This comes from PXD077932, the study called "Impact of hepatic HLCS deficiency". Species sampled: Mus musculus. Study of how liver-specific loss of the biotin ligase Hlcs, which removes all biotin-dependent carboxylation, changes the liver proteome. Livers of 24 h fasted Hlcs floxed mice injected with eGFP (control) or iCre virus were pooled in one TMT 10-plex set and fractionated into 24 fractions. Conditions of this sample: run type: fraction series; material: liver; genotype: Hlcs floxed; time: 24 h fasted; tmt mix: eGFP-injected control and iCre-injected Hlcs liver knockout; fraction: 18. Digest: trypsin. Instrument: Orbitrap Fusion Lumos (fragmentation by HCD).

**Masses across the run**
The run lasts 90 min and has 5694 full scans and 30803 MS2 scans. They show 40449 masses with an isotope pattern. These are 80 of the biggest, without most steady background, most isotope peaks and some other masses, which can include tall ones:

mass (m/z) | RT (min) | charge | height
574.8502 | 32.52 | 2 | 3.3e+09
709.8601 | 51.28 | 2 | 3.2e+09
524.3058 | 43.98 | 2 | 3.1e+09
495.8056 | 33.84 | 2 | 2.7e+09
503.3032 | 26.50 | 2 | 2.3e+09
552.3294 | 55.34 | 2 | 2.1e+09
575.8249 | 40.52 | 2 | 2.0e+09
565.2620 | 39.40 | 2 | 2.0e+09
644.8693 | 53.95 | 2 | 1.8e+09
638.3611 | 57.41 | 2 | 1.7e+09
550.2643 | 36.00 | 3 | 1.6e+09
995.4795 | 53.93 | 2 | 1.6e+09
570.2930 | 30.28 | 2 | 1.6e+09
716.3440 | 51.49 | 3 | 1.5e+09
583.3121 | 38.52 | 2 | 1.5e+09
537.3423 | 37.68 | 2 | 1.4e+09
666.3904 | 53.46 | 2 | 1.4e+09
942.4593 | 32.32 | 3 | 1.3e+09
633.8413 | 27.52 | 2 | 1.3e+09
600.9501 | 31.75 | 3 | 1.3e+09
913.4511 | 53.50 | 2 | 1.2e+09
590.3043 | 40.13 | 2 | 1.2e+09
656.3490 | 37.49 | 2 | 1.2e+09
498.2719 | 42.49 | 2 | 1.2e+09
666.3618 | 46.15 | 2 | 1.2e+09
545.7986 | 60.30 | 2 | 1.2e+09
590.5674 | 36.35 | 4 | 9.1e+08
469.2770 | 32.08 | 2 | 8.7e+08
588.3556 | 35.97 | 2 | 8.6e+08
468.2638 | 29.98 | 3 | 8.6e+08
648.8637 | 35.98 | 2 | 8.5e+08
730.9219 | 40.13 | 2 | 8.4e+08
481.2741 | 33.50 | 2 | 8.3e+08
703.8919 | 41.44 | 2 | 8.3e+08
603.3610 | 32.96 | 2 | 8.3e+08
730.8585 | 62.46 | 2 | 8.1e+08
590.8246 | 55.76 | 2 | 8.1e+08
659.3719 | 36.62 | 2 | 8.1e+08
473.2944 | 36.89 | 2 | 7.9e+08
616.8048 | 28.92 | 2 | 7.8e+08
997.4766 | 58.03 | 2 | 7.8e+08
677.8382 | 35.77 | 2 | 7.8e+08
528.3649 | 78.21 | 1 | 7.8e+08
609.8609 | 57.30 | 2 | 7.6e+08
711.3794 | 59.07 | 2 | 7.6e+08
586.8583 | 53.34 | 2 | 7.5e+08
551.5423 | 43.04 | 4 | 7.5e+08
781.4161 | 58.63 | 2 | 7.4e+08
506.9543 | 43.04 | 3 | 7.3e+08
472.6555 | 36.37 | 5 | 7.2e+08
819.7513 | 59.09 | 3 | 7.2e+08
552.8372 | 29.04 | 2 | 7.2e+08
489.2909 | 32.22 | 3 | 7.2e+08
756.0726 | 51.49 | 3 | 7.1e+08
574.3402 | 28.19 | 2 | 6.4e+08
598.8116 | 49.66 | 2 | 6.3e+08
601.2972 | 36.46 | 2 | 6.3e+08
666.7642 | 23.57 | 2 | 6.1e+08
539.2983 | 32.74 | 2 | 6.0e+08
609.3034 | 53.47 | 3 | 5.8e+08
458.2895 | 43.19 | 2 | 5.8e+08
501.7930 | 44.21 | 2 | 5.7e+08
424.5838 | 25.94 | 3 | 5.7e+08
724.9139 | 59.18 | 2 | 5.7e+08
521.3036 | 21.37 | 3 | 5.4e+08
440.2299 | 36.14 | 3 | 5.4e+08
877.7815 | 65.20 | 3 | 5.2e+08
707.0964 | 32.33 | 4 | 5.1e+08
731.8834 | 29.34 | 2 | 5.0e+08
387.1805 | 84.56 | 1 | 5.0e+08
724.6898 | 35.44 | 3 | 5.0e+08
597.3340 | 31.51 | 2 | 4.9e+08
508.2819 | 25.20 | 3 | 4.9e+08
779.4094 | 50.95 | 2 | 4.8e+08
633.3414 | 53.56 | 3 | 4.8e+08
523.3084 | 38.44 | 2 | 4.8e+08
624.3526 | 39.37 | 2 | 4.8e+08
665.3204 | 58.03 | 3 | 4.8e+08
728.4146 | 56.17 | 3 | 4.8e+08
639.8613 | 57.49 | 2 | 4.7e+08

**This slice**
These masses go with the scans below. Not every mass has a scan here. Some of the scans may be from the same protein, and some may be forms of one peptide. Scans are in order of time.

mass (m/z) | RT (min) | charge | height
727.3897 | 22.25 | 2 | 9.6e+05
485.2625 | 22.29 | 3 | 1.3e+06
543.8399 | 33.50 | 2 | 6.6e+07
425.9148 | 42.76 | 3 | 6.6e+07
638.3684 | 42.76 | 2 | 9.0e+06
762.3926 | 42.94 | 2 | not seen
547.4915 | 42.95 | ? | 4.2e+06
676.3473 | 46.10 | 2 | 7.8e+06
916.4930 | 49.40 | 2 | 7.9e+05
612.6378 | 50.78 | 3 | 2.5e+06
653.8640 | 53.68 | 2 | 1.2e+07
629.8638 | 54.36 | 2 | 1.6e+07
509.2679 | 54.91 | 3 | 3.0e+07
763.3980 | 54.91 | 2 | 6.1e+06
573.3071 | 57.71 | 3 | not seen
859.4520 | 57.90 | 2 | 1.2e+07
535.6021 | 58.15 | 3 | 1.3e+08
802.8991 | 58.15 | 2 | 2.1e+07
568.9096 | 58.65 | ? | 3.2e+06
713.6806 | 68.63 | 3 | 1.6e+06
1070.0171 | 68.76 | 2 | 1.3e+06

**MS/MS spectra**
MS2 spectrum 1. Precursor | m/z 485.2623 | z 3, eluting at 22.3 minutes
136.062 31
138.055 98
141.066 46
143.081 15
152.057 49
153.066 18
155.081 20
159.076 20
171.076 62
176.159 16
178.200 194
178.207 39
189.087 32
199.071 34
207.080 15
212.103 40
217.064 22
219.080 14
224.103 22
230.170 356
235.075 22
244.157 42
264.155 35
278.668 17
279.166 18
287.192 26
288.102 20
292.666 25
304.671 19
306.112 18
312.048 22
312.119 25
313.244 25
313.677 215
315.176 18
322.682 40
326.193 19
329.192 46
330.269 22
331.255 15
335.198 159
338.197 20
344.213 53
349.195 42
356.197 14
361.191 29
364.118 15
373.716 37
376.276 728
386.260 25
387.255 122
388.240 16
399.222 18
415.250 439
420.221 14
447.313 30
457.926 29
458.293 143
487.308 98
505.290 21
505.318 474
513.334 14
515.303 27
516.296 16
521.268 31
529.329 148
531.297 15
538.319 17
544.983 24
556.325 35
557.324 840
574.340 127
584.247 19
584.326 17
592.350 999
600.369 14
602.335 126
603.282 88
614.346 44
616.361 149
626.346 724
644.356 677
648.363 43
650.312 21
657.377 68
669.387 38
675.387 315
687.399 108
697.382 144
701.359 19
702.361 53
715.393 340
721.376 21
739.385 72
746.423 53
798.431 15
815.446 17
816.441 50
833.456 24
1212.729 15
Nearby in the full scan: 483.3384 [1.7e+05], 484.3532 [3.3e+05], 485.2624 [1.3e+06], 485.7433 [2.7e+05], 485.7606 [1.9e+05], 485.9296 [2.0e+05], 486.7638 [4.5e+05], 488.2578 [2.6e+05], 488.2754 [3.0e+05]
Top candidate: [TMT6plex]-GGAAASAM[Oxidation]SEK[TMT6plex]
Posterior probability: 99%
From: VPS35 endosomal protein-sorting factor-like (Vps35l, Q8BWQ6)
Matched peaks: int AS-H2O at 141.066; int AA at 143.081; int AS at 159.076; int M[Oxidation]S-CO at 207.080; int M[Oxidation]S-H2O at 217.064; int AM[Oxidation] at 219.080; tag ion at 230.170; int M[Oxidation]S at 235.075; y2-H2O++ at 244.157; b1 at 287.192; int SAM[Oxidation]-H2O at 288.102; int SAM[Oxidation] at 306.112; b2 at 344.213; y4-H2O++ at 361.191; int M[Oxidation]SE at 364.118; y1 at 376.276; a3 at 387.255; b3 at 415.250; y2-H2O at 487.308; y2 at 505.318; a5 at 529.329; b5 at 557.324; y3-H2O at 574.340; y3 at 592.350; a6 at 616.361; b6-H2O at 626.346; b6 at 644.356; y4-CH4SO at 675.387; a7 at 687.399; b7-H2O at 697.382; b7 at 715.393; y4-H2O at 721.376; y4 at 739.385; y5-CH4SO at 746.423; b8-CH4SO at 798.431; y6-CH4SO at 833.456
Probably mixed in: [TMT6plex]-EEDPHTTLHETASSR, 4+, precursor 485.49. Ions: y4 at 420.221; y5 at 521.268; b3 at 603.282; y6 at 650.312

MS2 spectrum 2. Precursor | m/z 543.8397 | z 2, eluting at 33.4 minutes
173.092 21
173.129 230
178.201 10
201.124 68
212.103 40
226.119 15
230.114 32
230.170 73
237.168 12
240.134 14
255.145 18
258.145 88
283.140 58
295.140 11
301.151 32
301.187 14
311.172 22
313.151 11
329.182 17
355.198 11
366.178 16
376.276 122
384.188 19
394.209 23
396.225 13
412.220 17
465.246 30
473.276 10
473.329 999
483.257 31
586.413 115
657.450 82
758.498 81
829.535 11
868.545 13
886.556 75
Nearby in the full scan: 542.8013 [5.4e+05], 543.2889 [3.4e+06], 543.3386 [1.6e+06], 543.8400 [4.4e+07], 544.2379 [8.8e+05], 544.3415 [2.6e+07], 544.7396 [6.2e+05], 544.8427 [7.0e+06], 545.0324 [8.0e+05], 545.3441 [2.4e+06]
Top candidate: TVGATALPK[TMT6plex]
Posterior probability: 99%
From: T-complex protein 1 subunit theta (Cct8, P42932)
Matched peaks: int AT at 173.092; a2 at 173.129; b2 at 201.124; int GAT-H2O at 212.103; int GAT at 230.114; tag ion at 230.170; b3-H2O at 240.134; b3 at 258.145; int GATA at 301.151; a4 at 301.187; b4-H2O at 311.172; b4 at 329.182; y1 at 376.276; b5-H2O at 412.220; y2 at 473.329; b6-H2O at 483.257; y3 at 586.413; y4 at 657.450; y5 at 758.498; y6 at 829.535; y7-H2O at 868.545; y7 at 886.556

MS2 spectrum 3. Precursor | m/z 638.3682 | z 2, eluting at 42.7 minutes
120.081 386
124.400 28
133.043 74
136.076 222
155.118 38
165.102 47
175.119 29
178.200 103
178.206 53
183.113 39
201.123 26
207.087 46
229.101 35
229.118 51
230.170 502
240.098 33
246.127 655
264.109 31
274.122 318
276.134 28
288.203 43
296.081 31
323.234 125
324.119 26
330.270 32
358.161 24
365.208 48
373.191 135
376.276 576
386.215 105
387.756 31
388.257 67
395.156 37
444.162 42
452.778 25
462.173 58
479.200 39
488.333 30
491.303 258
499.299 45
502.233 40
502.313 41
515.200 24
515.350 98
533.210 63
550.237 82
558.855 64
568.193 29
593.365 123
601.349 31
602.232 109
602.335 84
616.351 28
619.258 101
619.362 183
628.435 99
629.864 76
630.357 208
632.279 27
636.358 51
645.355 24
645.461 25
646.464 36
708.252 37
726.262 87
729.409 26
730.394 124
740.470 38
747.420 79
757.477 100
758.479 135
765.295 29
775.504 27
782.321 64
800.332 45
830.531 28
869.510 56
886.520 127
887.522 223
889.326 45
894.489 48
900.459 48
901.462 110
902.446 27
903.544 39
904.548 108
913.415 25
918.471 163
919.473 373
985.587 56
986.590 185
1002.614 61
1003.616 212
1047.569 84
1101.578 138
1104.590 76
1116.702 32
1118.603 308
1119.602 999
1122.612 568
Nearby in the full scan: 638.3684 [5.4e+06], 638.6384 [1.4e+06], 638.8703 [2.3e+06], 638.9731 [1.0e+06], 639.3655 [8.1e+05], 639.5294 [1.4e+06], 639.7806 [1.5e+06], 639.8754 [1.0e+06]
Top candidate: C[Carbamidomethyl]LVEELRK[TMT6plex]
Posterior probability: 95%
From: Cytochrome P450 2C50 (Cyp2c50, Q91X77) (or a close relative)
Matched peaks: a1 at 133.043; tag ion at 230.170; a2 at 246.127; b2 at 274.122; int VEE at 358.161; b3 at 373.191; y1 at 376.276; y4++ at 387.756; b4 at 502.233; y2-NH3 at 515.350; y3-NH3 at 628.435; y3 at 645.461; y4-NH3 at 757.477; y5-NH3 at 886.520; b7 at 900.459; y5 at 903.544; y6-NH3 at 985.587; y6 at 1002.614

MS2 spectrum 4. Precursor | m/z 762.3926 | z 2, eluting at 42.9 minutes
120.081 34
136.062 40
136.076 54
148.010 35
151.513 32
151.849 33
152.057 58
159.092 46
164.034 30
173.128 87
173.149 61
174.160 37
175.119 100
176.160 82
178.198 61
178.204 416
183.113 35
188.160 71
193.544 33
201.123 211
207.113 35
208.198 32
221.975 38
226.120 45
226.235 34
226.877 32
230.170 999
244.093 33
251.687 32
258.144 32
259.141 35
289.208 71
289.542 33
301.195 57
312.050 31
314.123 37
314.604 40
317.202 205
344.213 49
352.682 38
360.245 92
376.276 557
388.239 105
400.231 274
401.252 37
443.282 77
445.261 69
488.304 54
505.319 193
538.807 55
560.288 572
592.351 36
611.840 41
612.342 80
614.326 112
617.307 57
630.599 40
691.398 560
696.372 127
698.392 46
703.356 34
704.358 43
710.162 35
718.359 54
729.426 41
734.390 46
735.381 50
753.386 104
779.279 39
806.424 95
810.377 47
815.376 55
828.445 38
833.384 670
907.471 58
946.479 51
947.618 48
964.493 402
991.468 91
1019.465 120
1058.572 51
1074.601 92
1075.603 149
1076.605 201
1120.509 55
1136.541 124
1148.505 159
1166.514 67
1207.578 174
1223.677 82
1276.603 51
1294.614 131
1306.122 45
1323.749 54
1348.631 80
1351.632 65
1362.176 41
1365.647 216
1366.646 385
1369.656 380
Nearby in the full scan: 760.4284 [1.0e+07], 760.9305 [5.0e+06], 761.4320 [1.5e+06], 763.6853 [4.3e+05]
Top candidate: [TMT6plex]-SAGDGTDWEK[TMT6plex]
Posterior probability: 99%
From: Striatin (Strn, O55106)
Matched peaks: immonium W at 159.092; tag ion at 230.170; int AGD at 244.093; a1 at 289.208; b1 at 317.202; a2 at 360.245; y1 at 376.276; b2 at 388.239; b3 at 445.261; y2 at 505.319; b4 at 560.288; b5 at 617.307; y3 at 691.398; b6 at 718.359; precursor-H2O++ at 753.386; y4 at 806.424; b7-H2O at 815.376; b7 at 833.384; y5 at 907.471; y6-H2O at 946.479; y6 at 964.493; a8 at 991.468; b8 at 1019.465; a9 at 1120.509; y8 at 1136.541; b9 at 1148.505; y9 at 1207.578

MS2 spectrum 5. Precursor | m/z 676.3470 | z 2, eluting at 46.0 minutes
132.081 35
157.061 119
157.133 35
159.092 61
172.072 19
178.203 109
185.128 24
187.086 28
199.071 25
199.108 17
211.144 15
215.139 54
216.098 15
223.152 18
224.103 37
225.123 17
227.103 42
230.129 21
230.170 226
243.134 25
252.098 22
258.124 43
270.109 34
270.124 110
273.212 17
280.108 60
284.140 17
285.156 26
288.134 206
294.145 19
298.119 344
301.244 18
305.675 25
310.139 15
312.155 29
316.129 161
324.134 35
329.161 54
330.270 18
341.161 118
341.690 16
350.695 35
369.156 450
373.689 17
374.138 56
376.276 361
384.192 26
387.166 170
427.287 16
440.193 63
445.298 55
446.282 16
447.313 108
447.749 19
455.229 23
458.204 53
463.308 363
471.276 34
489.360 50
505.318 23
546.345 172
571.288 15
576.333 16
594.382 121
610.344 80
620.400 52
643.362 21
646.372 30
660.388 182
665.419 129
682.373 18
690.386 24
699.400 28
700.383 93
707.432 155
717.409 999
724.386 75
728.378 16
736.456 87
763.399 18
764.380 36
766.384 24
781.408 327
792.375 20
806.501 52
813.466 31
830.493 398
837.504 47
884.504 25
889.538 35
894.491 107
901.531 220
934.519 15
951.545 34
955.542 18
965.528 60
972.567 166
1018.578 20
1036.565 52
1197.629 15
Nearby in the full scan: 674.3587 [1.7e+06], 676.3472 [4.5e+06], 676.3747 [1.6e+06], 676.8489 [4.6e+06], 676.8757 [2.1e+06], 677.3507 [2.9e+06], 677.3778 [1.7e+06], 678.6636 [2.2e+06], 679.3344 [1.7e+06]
Top candidate: EWAALGNM[Oxidation]SK[TMT6plex]
Posterior probability: 99%
From: Golgi resident protein GCP60 (Acbd3, Q8BMP6)
Matched peaks: immonium W at 159.092; tag ion at 230.170; int LGN at 285.156; a2 at 288.134; b2-H2O at 298.119; b2 at 316.129; int WAA at 329.161; b3-H2O at 369.156; y1 at 376.276; b3 at 387.166; b4-H2O at 440.193; y2-H2O at 445.298; y2-NH3 at 446.282; y6++ at 447.749; b4 at 458.204; y2 at 463.308; y3-CH4SO at 546.345; b5 at 571.288; y3 at 610.344; y4-CH4SO at 660.388; y5-CH4SO at 717.409; y4 at 724.386; y5-H2O at 763.399; y5-NH3 at 764.380; y5 at 781.408; y6-CH4SO at 830.493; y6 at 894.491; y7-CH4SO at 901.531; y7 at 965.528; y8-CH4SO at 972.567; y8 at 1036.565

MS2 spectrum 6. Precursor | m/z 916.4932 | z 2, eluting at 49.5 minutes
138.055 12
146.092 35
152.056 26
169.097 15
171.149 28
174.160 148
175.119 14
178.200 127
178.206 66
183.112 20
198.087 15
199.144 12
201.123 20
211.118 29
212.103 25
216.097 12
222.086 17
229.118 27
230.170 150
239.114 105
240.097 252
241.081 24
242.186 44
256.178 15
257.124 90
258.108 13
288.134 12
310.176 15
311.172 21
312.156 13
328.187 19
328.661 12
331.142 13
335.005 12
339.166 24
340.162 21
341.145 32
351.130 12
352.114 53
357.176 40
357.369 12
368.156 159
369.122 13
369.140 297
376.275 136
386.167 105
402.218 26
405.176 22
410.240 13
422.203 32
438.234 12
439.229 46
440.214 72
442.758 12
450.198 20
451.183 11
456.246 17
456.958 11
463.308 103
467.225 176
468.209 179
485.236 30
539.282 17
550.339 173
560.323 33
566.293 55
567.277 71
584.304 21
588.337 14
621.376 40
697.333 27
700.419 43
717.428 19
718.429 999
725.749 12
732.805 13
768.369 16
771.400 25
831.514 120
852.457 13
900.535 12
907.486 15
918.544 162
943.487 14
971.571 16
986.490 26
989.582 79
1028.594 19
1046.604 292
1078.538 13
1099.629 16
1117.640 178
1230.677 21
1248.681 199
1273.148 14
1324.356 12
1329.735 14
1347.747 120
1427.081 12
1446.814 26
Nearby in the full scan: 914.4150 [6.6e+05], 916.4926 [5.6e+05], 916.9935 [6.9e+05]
Top candidate: QQEVVMAGASLPASSK[TMT6plex]
Posterior probability: 99%
From: Golgi resident protein GCP60 (Acbd3, Q8BMP6)
Matched peaks: int PA at 169.097; int VV-CO at 171.149; int SL-H2O at 183.112; int GAS-H2O at 198.087; int VV at 199.144; int SL at 201.123; int GAS at 216.097; int EV at 229.118; tag ion at 230.170; b2-H2O at 239.114; b2-NH3 at 240.097; b2 at 257.124; int QE at 258.108; int EVV-H2O at 310.176; int EVV at 328.187; int MAGA at 331.142; int QEV-H2O at 339.166; int QEV at 357.176; b3-H2O at 368.156; b3-NH3 at 369.140; y1 at 376.275; b3 at 386.167; int QEVV at 456.246; y2 at 463.308; b4-H2O at 467.225; b4-NH3 at 468.209; b4 at 485.236; y3 at 550.339; b5-H2O at 566.293; b5-NH3 at 567.277; b5 at 584.304; y4 at 621.376; b6-H2O at 697.333; y5-H2O at 700.419; y5 at 718.429; b7-H2O at 768.369; y6 at 831.514; y15++ at 852.457; y7-H2O at 900.535; precursor-H2O++ at 907.486; y7 at 918.544; y8-H2O at 971.571; y8 at 989.582; y9-H2O at 1028.594; y9 at 1046.604; y10-H2O at 1099.629; y10 at 1117.640; y11-H2O at 1230.677; y11 at 1248.681; y12-H2O at 1329.735; y12 at 1347.747; y13 at 1446.814

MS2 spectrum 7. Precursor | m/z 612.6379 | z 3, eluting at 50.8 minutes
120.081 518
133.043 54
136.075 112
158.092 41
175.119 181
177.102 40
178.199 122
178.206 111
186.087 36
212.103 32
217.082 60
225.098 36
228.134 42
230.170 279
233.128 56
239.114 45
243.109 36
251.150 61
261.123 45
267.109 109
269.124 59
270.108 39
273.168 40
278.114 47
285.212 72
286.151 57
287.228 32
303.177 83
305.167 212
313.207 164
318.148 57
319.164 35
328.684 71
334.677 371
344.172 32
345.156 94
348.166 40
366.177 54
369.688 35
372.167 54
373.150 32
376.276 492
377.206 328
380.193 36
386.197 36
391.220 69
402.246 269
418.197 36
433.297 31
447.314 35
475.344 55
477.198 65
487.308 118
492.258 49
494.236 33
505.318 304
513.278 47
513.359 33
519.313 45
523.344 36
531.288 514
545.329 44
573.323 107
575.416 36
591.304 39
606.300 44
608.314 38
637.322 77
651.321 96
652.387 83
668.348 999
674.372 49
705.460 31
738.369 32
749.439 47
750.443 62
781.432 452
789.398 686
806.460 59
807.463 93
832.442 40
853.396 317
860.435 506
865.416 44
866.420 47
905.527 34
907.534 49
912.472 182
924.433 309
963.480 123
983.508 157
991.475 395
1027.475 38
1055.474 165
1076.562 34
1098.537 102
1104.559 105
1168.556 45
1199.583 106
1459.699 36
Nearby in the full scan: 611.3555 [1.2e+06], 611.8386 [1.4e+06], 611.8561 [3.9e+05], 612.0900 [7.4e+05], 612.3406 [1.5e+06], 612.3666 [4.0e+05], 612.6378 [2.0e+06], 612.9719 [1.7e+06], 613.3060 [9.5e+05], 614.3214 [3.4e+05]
Top candidate: [TMT6plex]-M[Oxidation]PYTDAMIHEVQR
Posterior probability: 99%
From: Cytochrome P450 2C50 (Cyp2c50, Q91X77) (or a close relative)
Matched peaks: immonium Y at 136.075; y1-NH3 at 158.092; y1 at 175.119; int TD at 217.082; int VQ at 228.134; tag ion at 230.170; int PY-CO at 233.128; int HE-CO at 239.114; int IH at 251.150; int PY at 261.123; int HE at 267.109; y2-NH3 at 286.151; y2 at 303.177; y5++ at 334.677; int HEV-H2O at 348.166; int HEV at 366.177; b1 at 377.206; int IHE at 380.193; y6++ at 391.220; y3 at 402.246; int PYTD at 477.198; y8++ at 492.258; int HEVQ at 494.236; y4-H2O at 513.278; y4 at 531.288; b3-CH4SO at 573.323; precursor-CH4SO+++ at 591.304; b3 at 637.322; y5-NH3 at 651.321; y5 at 668.348; b4-CH4SO at 674.372; b4 at 738.369; y6 at 781.432; b5-CH4SO at 789.398; b5 at 853.396; b6-CH4SO at 860.435; y7 at 912.472; b6 at 924.433; y8 at 983.508; b7-CH4SO at 991.475; a7 at 1027.475; b7 at 1055.474; y9 at 1098.537; b8-CH4SO at 1104.559; b8 at 1168.556; y10 at 1199.583; y12 at 1459.699

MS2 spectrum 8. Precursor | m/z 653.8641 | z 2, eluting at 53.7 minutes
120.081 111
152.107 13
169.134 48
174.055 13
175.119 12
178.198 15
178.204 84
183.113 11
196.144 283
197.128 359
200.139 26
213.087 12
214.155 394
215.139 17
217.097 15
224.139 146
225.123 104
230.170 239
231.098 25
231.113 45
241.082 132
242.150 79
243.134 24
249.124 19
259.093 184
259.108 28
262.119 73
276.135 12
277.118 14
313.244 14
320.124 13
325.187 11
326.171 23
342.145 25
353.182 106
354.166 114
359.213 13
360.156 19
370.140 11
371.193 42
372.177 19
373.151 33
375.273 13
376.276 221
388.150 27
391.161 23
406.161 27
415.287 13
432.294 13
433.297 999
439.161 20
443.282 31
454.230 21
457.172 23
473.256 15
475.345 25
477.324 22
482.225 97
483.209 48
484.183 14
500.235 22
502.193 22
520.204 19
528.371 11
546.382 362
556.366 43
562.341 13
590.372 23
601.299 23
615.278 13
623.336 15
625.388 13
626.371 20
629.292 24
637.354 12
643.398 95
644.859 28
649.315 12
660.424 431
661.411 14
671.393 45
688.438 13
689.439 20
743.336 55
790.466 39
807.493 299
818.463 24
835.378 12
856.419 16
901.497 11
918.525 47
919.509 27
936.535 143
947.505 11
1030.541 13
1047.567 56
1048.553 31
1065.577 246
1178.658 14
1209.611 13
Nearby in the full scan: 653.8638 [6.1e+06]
Top candidate: QIEEFNIGK[TMT6plex]
Posterior probability: 99%
From: Small ribosomal subunit protein uS9m (Mrps9, Q9D7N3)
Matched peaks: immonium F at 120.081; a2 at 214.155; int IE-CO at 215.139; b2-H2O at 224.139; b2-NH3 at 225.123; tag ion at 230.170; int EE-CO at 231.098; int EE-H2O at 241.082; b2 at 242.150; int IE at 243.134; int EF-CO at 249.124; int EE at 259.093; int EF-H2O at 259.108; int FN at 262.119; int EF at 277.118; b3-H2O at 353.182; b3-NH3 at 354.166; b3 at 371.193; int IEE at 372.177; int EFN-H2O at 373.151; y1 at 376.276; int EEF-H2O at 388.150; int EFN at 391.161; int EEF at 406.161; y2-H2O at 415.287; y2 at 433.297; b4-H2O at 482.225; b4-NH3 at 483.209; b4 at 500.235; int EEFN at 520.204; y3-H2O at 528.371; y3 at 546.382; b5-H2O at 629.292; y4-NH3 at 643.398; precursor-H2O++ at 644.859; y4 at 660.424; b6-H2O at 743.336; y5-NH3 at 790.466; y5 at 807.493; b7-H2O at 856.419; y6-H2O at 918.525; y6-NH3 at 919.509; y6 at 936.535; y7-H2O at 1047.567; y7-NH3 at 1048.553; y7 at 1065.577; y8 at 1178.658

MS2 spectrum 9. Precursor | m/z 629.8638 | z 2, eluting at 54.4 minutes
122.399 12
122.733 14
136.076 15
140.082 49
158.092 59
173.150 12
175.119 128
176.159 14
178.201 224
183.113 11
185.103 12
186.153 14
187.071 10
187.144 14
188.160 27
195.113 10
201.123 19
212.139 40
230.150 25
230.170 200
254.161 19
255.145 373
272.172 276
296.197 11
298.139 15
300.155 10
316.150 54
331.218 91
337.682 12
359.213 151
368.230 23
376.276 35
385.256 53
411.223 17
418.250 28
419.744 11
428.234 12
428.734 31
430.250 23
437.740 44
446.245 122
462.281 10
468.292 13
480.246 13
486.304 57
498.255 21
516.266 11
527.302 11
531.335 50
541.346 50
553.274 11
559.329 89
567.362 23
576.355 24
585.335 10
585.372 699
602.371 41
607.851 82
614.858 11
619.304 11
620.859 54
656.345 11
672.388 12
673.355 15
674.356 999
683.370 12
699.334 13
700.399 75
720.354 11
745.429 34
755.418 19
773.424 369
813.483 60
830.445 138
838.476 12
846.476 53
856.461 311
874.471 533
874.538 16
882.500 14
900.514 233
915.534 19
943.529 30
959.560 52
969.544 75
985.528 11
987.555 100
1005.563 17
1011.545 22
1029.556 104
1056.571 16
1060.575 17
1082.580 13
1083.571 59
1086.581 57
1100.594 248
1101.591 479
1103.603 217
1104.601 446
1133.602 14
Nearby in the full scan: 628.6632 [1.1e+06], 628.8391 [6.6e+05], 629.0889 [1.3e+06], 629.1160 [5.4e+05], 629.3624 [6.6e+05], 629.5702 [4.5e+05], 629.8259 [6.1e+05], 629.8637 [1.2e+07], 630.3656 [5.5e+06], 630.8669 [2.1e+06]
Top candidate: [TMT6plex]-ESLDVTIPR
Posterior probability: 99%
From: Cytochrome P450 2C50 (Cyp2c50, Q91X77) (or a close relative)
Matched peaks: y1-NH3 at 158.092; y1 at 175.119; int SL-H2O at 183.113; int SL at 201.123; tag ion at 230.170; y2-H2O at 254.161; y2-NH3 at 255.145; y2 at 272.172; int SLD-H2O at 298.139; int SLD at 316.150; a1 at 331.218; b1 at 359.213; y3-NH3 at 368.230; y3 at 385.256; a2 at 418.250; b2-H2O at 428.234; b2 at 446.245; y4-H2O at 468.292; y4 at 486.304; a3 at 531.335; b3 at 559.329; y5-H2O at 567.362; y5 at 585.372; precursor-H2O++ at 620.859; b4-H2O at 656.345; b4 at 674.356; y6-NH3 at 683.370; y6 at 700.399; a5 at 745.429; b5-H2O at 755.418; b5 at 773.424; y7 at 813.483; a6 at 846.476; b6-H2O at 856.461; b6 at 874.471; y8-H2O at 882.500; y8 at 900.514; a7 at 959.560; b7-H2O at 969.544; b7 at 987.555

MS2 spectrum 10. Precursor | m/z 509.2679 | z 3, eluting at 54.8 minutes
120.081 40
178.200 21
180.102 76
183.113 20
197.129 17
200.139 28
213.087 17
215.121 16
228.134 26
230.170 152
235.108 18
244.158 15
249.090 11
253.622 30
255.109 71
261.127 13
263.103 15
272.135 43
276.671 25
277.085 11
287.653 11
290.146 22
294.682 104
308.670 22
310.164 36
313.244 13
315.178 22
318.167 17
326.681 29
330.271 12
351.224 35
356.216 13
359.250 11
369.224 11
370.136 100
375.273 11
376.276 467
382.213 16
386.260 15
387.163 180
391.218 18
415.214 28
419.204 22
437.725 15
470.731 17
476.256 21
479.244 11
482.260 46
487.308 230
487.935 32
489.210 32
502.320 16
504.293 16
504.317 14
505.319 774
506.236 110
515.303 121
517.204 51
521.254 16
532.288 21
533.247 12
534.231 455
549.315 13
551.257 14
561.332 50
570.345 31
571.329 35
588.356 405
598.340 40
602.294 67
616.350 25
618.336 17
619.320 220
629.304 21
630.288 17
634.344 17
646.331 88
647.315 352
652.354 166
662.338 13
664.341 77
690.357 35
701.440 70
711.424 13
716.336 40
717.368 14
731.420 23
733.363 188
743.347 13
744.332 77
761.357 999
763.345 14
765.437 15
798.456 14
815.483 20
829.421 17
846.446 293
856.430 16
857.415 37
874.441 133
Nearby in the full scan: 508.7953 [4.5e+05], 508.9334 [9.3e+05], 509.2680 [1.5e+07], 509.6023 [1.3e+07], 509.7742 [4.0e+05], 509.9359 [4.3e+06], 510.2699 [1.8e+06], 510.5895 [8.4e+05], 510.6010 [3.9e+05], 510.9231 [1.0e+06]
Top candidate: DRDFLNLM[Oxidation]EK[TMT6plex]
Posterior probability: 99%
From: Cytochrome P450 2C50 (Cyp2c50, Q91X77) (or a close relative)
Matched peaks: immonium F at 120.081; int LN-CO at 200.139; int LN at 228.134; tag ion at 230.170; int DF-CO at 235.108; y2-H2O++ at 244.158; int M[Oxidation]E-CO at 249.090; b2-NH3 at 255.109; int LM[Oxidation] at 261.127; int DF at 263.103; b2 at 272.135; int M[Oxidation]E at 277.085; y3-CH4SO++ at 294.682; y3-NH3++ at 318.167; y3++ at 326.681; y1-NH3 at 359.250; b3-NH3 at 370.136; y1 at 376.276; b3 at 387.163; int RDF at 419.204; b7++ at 437.725; y2-H2O at 487.308; precursor-CH4SO+++ at 487.935; y2 at 505.319; a4 at 506.236; b4-NH3 at 517.204; int RDFL at 532.288; b4 at 534.231; y3-CH4SO at 588.356; y8-NH3++ at 619.320; b5-H2O at 629.304; b5-NH3 at 630.288; y3-H2O at 634.344; b5 at 647.315; y3 at 652.354; y4-CH4SO at 701.440; a6 at 733.363; b6-H2O at 743.347; b6-NH3 at 744.332; b6 at 761.357; y4 at 765.437; y5-CH4SO at 815.483; a7 at 846.446; b7-H2O at 856.430; b7-NH3 at 857.415; b7 at 874.441

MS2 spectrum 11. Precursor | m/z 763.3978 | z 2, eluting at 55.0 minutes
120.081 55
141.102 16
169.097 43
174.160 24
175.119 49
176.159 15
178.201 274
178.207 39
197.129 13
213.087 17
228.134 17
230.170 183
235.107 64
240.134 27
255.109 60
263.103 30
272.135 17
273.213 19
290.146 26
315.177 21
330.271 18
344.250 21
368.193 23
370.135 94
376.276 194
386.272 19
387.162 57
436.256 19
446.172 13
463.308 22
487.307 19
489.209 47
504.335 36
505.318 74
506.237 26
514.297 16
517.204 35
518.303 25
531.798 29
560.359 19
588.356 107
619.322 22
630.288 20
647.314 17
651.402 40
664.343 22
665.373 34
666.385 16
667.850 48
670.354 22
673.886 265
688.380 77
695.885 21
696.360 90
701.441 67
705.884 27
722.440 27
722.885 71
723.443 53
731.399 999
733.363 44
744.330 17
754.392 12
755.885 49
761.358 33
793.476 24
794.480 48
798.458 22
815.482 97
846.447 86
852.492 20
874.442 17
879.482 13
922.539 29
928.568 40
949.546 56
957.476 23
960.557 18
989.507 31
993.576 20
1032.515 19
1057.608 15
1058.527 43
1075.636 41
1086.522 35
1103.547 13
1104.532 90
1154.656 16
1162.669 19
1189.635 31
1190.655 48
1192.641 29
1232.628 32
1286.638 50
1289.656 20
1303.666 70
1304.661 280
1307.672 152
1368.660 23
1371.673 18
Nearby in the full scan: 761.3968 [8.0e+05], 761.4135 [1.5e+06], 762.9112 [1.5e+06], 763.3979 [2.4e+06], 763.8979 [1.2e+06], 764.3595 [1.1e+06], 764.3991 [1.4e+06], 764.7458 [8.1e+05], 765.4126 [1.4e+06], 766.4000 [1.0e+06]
The same neutral mass as scan 10, at another charge and at about the same time. Recurring here: that scan's b2, b3, b5, b6, b7, y1 and y2.
Top candidate: DRDFLNLM[Oxidation]EK[TMT6plex]
Posterior probability: 90%
From: Cytochrome P450 2C50 (Cyp2c50, Q91X77) (or a close relative)
Matched peaks: immonium F at 120.081; tag ion at 230.170; b2-NH3 at 255.109; b2 at 272.135; b3-NH3 at 370.135; y1 at 376.276; b3 at 387.162; y2-H2O at 487.307; y2 at 505.318; b4-NH3 at 517.204; y3-CH4SO at 588.356; y8-NH3++ at 619.322; b5-NH3 at 630.288; b5 at 647.314; y9-CH4SO++ at 673.886; y4-CH4SO at 701.441; y9++ at 705.884; precursor-CH4SO++ at 731.399; a6 at 733.363; b6-NH3 at 744.330; precursor-H2O++ at 754.392; b6 at 761.358; y5-CH4SO at 815.482; a7 at 846.447; b7 at 874.442; y5 at 879.482; y6-CH4SO at 928.568; b8-CH4SO at 957.476; y7-CH4SO at 1075.636; b9-CH4SO at 1086.522; y8-CH4SO at 1190.655

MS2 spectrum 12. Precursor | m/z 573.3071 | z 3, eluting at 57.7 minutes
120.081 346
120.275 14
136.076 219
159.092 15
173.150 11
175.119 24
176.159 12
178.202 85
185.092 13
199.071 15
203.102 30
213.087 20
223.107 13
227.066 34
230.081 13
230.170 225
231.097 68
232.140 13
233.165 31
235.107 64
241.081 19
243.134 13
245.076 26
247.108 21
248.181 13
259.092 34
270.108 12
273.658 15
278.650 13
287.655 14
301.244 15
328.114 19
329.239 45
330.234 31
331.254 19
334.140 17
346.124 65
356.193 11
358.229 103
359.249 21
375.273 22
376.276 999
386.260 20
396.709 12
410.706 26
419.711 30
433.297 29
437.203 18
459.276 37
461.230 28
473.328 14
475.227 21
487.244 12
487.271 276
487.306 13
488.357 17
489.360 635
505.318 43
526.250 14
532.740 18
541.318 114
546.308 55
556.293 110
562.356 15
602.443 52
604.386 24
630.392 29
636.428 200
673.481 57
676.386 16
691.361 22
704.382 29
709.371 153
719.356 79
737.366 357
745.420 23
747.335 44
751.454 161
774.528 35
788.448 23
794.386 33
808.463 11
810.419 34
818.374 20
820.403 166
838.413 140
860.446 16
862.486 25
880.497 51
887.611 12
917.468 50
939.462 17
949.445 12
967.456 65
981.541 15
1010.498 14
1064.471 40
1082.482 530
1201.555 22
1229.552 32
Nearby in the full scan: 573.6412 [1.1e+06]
Top candidate: [TMT6plex]-QESYTEDFIK[TMT6plex]
Posterior probability: 99%
From: Small ribosomal subunit protein uS9m (Mrps9, Q9D7N3)
Matched peaks: immonium F at 120.081; immonium Y at 136.076; int TE-CO at 203.102; int TE-H2O at 213.087; int ED-H2O at 227.066; tag ion at 230.170; int TE at 231.097; int ED at 245.076; int TED-H2O at 328.114; a1 at 330.234; int TED at 346.124; b1 at 358.229; y1-NH3 at 359.249; y1 at 376.276; a2 at 459.276; b2 at 487.271; y2 at 489.360; a3 at 546.308; b3-H2O at 556.293; y3 at 636.428; a4 at 709.371; b4-H2O at 719.356; b4 at 737.366; y4 at 751.454; a5 at 810.419; b5-H2O at 820.403; b5 at 838.413; y5-H2O at 862.486; y5 at 880.497; a6 at 939.462; b6-H2O at 949.445; b6 at 967.456; y6 at 981.541; b7-H2O at 1064.471; b7 at 1082.482; a8 at 1201.555; b8 at 1229.552
Probably mixed in: [TMT6plex]-VPDYPGDDGSVLVR, 3+, precursor 573.30. Ions: y1 at 175.119; b3 at 541.318; y6 at 630.392; b4 at 704.382; y7 at 745.420; y8 at 860.446; y9 at 917.468

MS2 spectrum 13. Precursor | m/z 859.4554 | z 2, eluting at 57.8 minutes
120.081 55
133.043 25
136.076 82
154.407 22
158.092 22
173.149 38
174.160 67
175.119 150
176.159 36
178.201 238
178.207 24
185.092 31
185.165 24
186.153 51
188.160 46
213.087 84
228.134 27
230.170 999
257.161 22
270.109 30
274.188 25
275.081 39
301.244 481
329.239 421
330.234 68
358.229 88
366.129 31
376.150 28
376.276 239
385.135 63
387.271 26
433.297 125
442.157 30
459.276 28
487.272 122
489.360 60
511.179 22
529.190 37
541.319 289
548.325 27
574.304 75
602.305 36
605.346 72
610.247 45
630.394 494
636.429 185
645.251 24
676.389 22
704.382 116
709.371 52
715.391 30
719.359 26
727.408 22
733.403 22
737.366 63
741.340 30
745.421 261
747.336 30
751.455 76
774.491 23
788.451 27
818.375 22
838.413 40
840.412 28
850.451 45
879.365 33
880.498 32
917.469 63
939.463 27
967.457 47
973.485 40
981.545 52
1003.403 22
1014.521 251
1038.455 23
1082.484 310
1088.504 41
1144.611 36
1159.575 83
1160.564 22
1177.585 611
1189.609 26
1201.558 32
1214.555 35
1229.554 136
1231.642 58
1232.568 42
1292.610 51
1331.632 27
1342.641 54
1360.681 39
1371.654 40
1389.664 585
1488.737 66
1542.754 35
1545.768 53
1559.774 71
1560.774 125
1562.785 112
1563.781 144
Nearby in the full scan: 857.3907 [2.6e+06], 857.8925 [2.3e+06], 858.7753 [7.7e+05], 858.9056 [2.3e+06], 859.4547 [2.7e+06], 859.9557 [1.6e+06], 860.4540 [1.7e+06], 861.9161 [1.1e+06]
The same neutral mass as scan 12, in a different charge state and at about the same time. Shared peaks include that scan's b7, b8, y1, y2, y3, y4, y5 and y6.
Top candidate: [TMT6plex]-QESYTEDFIK[TMT6plex]
Posterior probability: 99%
From: Small ribosomal subunit protein uS9m (Mrps9, Q9D7N3)
Matched peaks: immonium F at 120.081; immonium Y at 136.076; tag ion at 230.170; a1 at 330.234; b1 at 358.229; y1 at 376.276; a2 at 459.276; b2 at 487.272; y2 at 489.360; b3 at 574.304; y3 at 636.429; a4 at 709.371; b4-H2O at 719.359; b4 at 737.366; y4 at 751.455; b5 at 838.413; precursor-H2O++ at 850.451; y5 at 880.498; a6 at 939.463; b6 at 967.457; y6 at 981.545; b7 at 1082.484; y7 at 1144.611; a8 at 1201.558; b8 at 1229.554; y8 at 1231.642; b9 at 1342.641; y9 at 1360.681
Probably mixed in: [TMT6plex]-VPDYPGDDGSVLVR, 2+, precursor 859.45. Ions: y1 at 175.119; y2 at 274.188; y3 at 387.271; b3 at 541.319; y6 at 630.394; b4 at 704.382; y7 at 745.421; y9 at 917.469; b7 at 973.485; y10 at 1014.521; b8 at 1088.504; y11 at 1177.585; b10 at 1232.568; y12 at 1292.610; b11 at 1331.632; y13 at 1389.664

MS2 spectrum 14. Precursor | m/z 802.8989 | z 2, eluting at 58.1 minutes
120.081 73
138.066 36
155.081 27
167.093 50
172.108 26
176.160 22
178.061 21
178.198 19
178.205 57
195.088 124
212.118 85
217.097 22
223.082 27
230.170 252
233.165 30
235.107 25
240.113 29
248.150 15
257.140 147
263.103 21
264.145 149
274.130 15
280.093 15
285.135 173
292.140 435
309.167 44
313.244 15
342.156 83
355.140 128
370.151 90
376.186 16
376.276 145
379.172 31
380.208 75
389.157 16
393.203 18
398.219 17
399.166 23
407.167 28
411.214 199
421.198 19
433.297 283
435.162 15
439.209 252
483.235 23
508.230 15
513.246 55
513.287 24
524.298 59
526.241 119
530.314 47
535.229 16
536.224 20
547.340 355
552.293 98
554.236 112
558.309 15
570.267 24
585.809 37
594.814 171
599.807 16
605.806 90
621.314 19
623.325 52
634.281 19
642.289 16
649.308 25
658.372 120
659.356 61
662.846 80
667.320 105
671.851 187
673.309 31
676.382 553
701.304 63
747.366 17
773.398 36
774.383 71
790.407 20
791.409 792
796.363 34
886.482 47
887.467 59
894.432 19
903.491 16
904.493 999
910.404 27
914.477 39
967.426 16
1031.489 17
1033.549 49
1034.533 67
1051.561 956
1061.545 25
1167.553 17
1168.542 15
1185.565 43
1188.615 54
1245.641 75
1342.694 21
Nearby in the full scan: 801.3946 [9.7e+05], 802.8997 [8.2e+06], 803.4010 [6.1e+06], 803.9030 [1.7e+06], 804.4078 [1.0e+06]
Top candidate: FDPGHFLDENGK[TMT6plex]
Posterior probability: 99%
From: Cytochrome P450 2C50 (Cyp2c50, Q91X77) (or a close relative)
Matched peaks: immonium F at 120.081; int PG at 155.081; int GH-CO at 167.093; int GH at 195.088; tag ion at 230.170; a2 at 235.107; int HF-CO at 257.140; b2 at 263.103; int HF at 285.135; int PGH at 292.140; int GHF at 342.156; int FLD at 376.186; y1 at 376.276; int HFL at 398.219; b4-H2O at 399.166; int DPGH at 407.167; y2 at 433.297; int PGHF at 439.209; int HFLD at 513.246; a5 at 526.241; y3-NH3 at 530.314; b5-H2O at 536.224; y3 at 547.340; int PGHFL at 552.293; b5 at 554.236; y8-H2O++ at 585.809; y8++ at 594.814; y9++ at 623.325; y4-H2O at 658.372; y4-NH3 at 659.356; y10-H2O++ at 662.846; int PGHFLD at 667.320; y10++ at 671.851; a6 at 673.309; y4 at 676.382; b6 at 701.304; y5-H2O at 773.398; y5-NH3 at 774.383; y5 at 791.409; y6-H2O at 886.482; y6-NH3 at 887.467; y6 at 904.493; y7-H2O at 1033.549; y7-NH3 at 1034.533; y7 at 1051.561; y8 at 1188.615; y9 at 1245.641; y10 at 1342.694

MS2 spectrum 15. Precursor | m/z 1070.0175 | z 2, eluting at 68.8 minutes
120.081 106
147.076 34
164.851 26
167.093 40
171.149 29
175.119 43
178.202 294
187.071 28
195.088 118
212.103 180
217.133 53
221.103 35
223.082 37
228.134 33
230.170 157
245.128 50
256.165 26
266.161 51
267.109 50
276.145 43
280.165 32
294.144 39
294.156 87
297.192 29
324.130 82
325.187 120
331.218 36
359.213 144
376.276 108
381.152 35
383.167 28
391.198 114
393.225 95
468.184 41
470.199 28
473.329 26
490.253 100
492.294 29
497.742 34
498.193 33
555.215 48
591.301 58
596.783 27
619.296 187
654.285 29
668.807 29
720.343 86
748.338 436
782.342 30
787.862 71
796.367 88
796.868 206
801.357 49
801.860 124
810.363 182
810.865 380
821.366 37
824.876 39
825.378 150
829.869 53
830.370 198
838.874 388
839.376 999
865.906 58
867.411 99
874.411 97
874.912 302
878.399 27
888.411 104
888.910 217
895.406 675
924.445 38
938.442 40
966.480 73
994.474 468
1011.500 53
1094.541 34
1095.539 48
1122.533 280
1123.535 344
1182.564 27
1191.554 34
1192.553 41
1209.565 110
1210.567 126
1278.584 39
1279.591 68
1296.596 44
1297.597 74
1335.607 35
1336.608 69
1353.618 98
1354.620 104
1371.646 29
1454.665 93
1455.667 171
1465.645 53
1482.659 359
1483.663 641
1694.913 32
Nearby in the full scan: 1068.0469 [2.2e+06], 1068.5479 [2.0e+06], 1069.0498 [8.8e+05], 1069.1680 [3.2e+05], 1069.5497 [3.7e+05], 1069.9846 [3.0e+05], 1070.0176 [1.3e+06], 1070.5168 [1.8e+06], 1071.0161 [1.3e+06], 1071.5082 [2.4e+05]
Top candidate: [TMT6plex]-EMEEFVQSSGEHGVVVF
Posterior probability: 99%
From: UDP-glucuronosyltransferase (Ugt2b1, Q8R084)
Matched peaks: immonium F at 120.081; tag ion at 230.170; int GVV at 256.165; int HGV at 294.156; int GEH at 324.130; a1 at 331.218; b1 at 359.213; int GEHG at 381.152; int HGVV at 393.225; b2 at 490.253; a3 at 591.301; b3 at 619.296; a4 at 720.343; b4 at 748.338; b12-H2O++ at 801.357; b12++ at 810.363; b13-H2O++ at 829.869; b13++ at 838.874; a5 at 867.411; b14++ at 888.411; b14++ 13C at 888.910; b5 at 895.406; a6 at 966.480; b6 at 994.474; a7 at 1094.541; b7 at 1122.533; b7 13C at 1123.535; b8-H2O at 1191.554; b8-H2O 13C at 1192.553; b8 at 1209.565; b8 13C at 1210.567; b9-H2O at 1278.584; b9 at 1296.596; b10-H2O at 1335.607; b10 at 1353.618; b10 13C at 1354.620; a11 at 1454.665; b11-NH3 at 1465.645; b11 at 1482.659; b11 13C at 1483.663

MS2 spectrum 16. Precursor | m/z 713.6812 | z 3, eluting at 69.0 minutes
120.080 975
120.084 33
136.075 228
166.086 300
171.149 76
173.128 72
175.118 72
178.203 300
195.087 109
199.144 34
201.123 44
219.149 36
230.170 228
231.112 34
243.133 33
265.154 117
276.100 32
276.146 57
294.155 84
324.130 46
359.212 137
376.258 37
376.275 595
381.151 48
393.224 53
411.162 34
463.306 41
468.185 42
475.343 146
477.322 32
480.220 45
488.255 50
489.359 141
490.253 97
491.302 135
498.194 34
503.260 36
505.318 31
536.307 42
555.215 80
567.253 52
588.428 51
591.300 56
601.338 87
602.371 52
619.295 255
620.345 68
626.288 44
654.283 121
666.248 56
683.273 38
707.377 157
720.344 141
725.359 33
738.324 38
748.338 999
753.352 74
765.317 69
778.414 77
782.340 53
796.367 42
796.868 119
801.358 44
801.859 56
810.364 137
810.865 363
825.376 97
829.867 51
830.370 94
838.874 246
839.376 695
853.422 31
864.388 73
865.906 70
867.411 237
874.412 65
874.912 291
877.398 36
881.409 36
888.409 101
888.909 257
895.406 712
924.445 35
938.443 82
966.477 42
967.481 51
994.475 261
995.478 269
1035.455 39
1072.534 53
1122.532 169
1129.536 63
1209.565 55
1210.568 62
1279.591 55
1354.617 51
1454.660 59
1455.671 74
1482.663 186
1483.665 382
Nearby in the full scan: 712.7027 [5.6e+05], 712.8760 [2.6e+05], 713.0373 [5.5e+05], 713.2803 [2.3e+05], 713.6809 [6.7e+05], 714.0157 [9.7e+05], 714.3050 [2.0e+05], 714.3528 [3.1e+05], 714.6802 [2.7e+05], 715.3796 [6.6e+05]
Same neutral mass as scan 15, at another charge and at about the same time. Recurring here: scan 15's b5, b6, b7, b8, b11, b12++, b13++ and b14++.
Top candidate: [TMT6plex]-EMEEFVQSSGEHGVVVF
Posterior probability: 99%
From: UDP-glucuronosyltransferase (Ugt2b1, Q8R084)
Matched peaks: immonium F at 120.080; y1 at 166.086; tag ion at 230.170; y2 at 265.154; int HGV at 294.155; int GEH at 324.130; b1 at 359.212; int GEHG at 381.151; int HGVV at 393.224; int SGEH at 411.162; b2 at 490.253; a3 at 591.300; b3 at 619.295; a4 at 720.344; b4 at 748.338; b12-H2O++ at 801.358; b12-H2O++ 13C at 801.859; b12++ at 810.364; b13-H2O++ at 829.867; b13-H2O++ 13C at 830.370; b13++ at 838.874; a5 at 867.411; b5-H2O at 877.398; b14++ at 888.409; b5 at 895.406; a6 at 966.477; b6 at 994.475; b6 13C at 995.478; b7 at 1122.532; b8 at 1209.565; b8 13C at 1210.568; a11 at 1454.660; a11 13C at 1455.671; b11 at 1482.663

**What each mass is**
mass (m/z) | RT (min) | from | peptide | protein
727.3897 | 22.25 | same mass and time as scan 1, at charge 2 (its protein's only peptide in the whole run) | [TMT6plex]-GGAAASAM[Oxidation]SEK[TMT6plex] | Vps35l (rests on one peptide)
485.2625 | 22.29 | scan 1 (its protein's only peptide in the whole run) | [TMT6plex]-GGAAASAM[Oxidation]SEK[TMT6plex] | Vps35l (rests on one peptide)
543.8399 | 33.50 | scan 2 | TVGATALPK[TMT6plex] | Cct8
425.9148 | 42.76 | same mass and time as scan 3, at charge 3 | C[Carbamidomethyl]LVEELRK[TMT6plex] | Cyp2c50 (or a close relative)
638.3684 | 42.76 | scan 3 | C[Carbamidomethyl]LVEELRK[TMT6plex] | Cyp2c50 (or a close relative)
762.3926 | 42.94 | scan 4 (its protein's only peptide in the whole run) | [TMT6plex]-SAGDGTDWEK[TMT6plex] | Strn (rests on one peptide)
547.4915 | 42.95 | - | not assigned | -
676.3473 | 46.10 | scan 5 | EWAALGNM[Oxidation]SK[TMT6plex] | Acbd3
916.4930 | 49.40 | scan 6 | QQEVVMAGASLPASSK[TMT6plex] | Acbd3
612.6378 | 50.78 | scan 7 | [TMT6plex]-M[Oxidation]PYTDAMIHEVQR | Cyp2c50 (or a close relative)
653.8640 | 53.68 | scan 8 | QIEEFNIGK[TMT6plex] | Mrps9
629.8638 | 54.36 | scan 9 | [TMT6plex]-ESLDVTIPR | Cyp2c50 (or a close relative)
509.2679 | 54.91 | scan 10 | DRDFLNLM[Oxidation]EK[TMT6plex] | Cyp2c50 (or a close relative)
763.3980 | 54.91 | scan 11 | DRDFLNLM[Oxidation]EK[TMT6plex] | Cyp2c50 (or a close relative)
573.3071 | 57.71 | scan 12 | [TMT6plex]-QESYTEDFIK[TMT6plex] | Mrps9
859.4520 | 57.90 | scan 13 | [TMT6plex]-QESYTEDFIK[TMT6plex] | Mrps9
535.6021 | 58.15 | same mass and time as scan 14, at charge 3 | FDPGHFLDENGK[TMT6plex] | Cyp2c50 (or a close relative)
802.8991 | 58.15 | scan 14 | FDPGHFLDENGK[TMT6plex] | Cyp2c50 (or a close relative)
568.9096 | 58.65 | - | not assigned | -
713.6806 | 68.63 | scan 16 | [TMT6plex]-EMEEFVQSSGEHGVVVF | Ugt2b1
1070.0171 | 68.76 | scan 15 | [TMT6plex]-EMEEFVQSSGEHGVVVF | Ugt2b1

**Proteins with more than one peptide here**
- Scans 3, 7, 9, 10, 11 and 14: 5 peptides of Cytochrome P450 2C50 (Cyp2c50, Q91X77). These scans cover residues 151-158, 191-200, 253-261, 345-357 and 407-418 of its 490 residues. Each could also come from a close relative.
- Scans 5 and 6: 2 peptides of Golgi resident protein GCP60 (Acbd3, Q8BMP6). These scans cover residues 142-151 and 304-319 of its 525 residues.
- Scans 8, 12 and 13: 2 peptides of Small ribosomal subunit protein uS9m (Mrps9, Q9D7N3). These scans cover residues 66-75 and 77-85 of its 390 residues.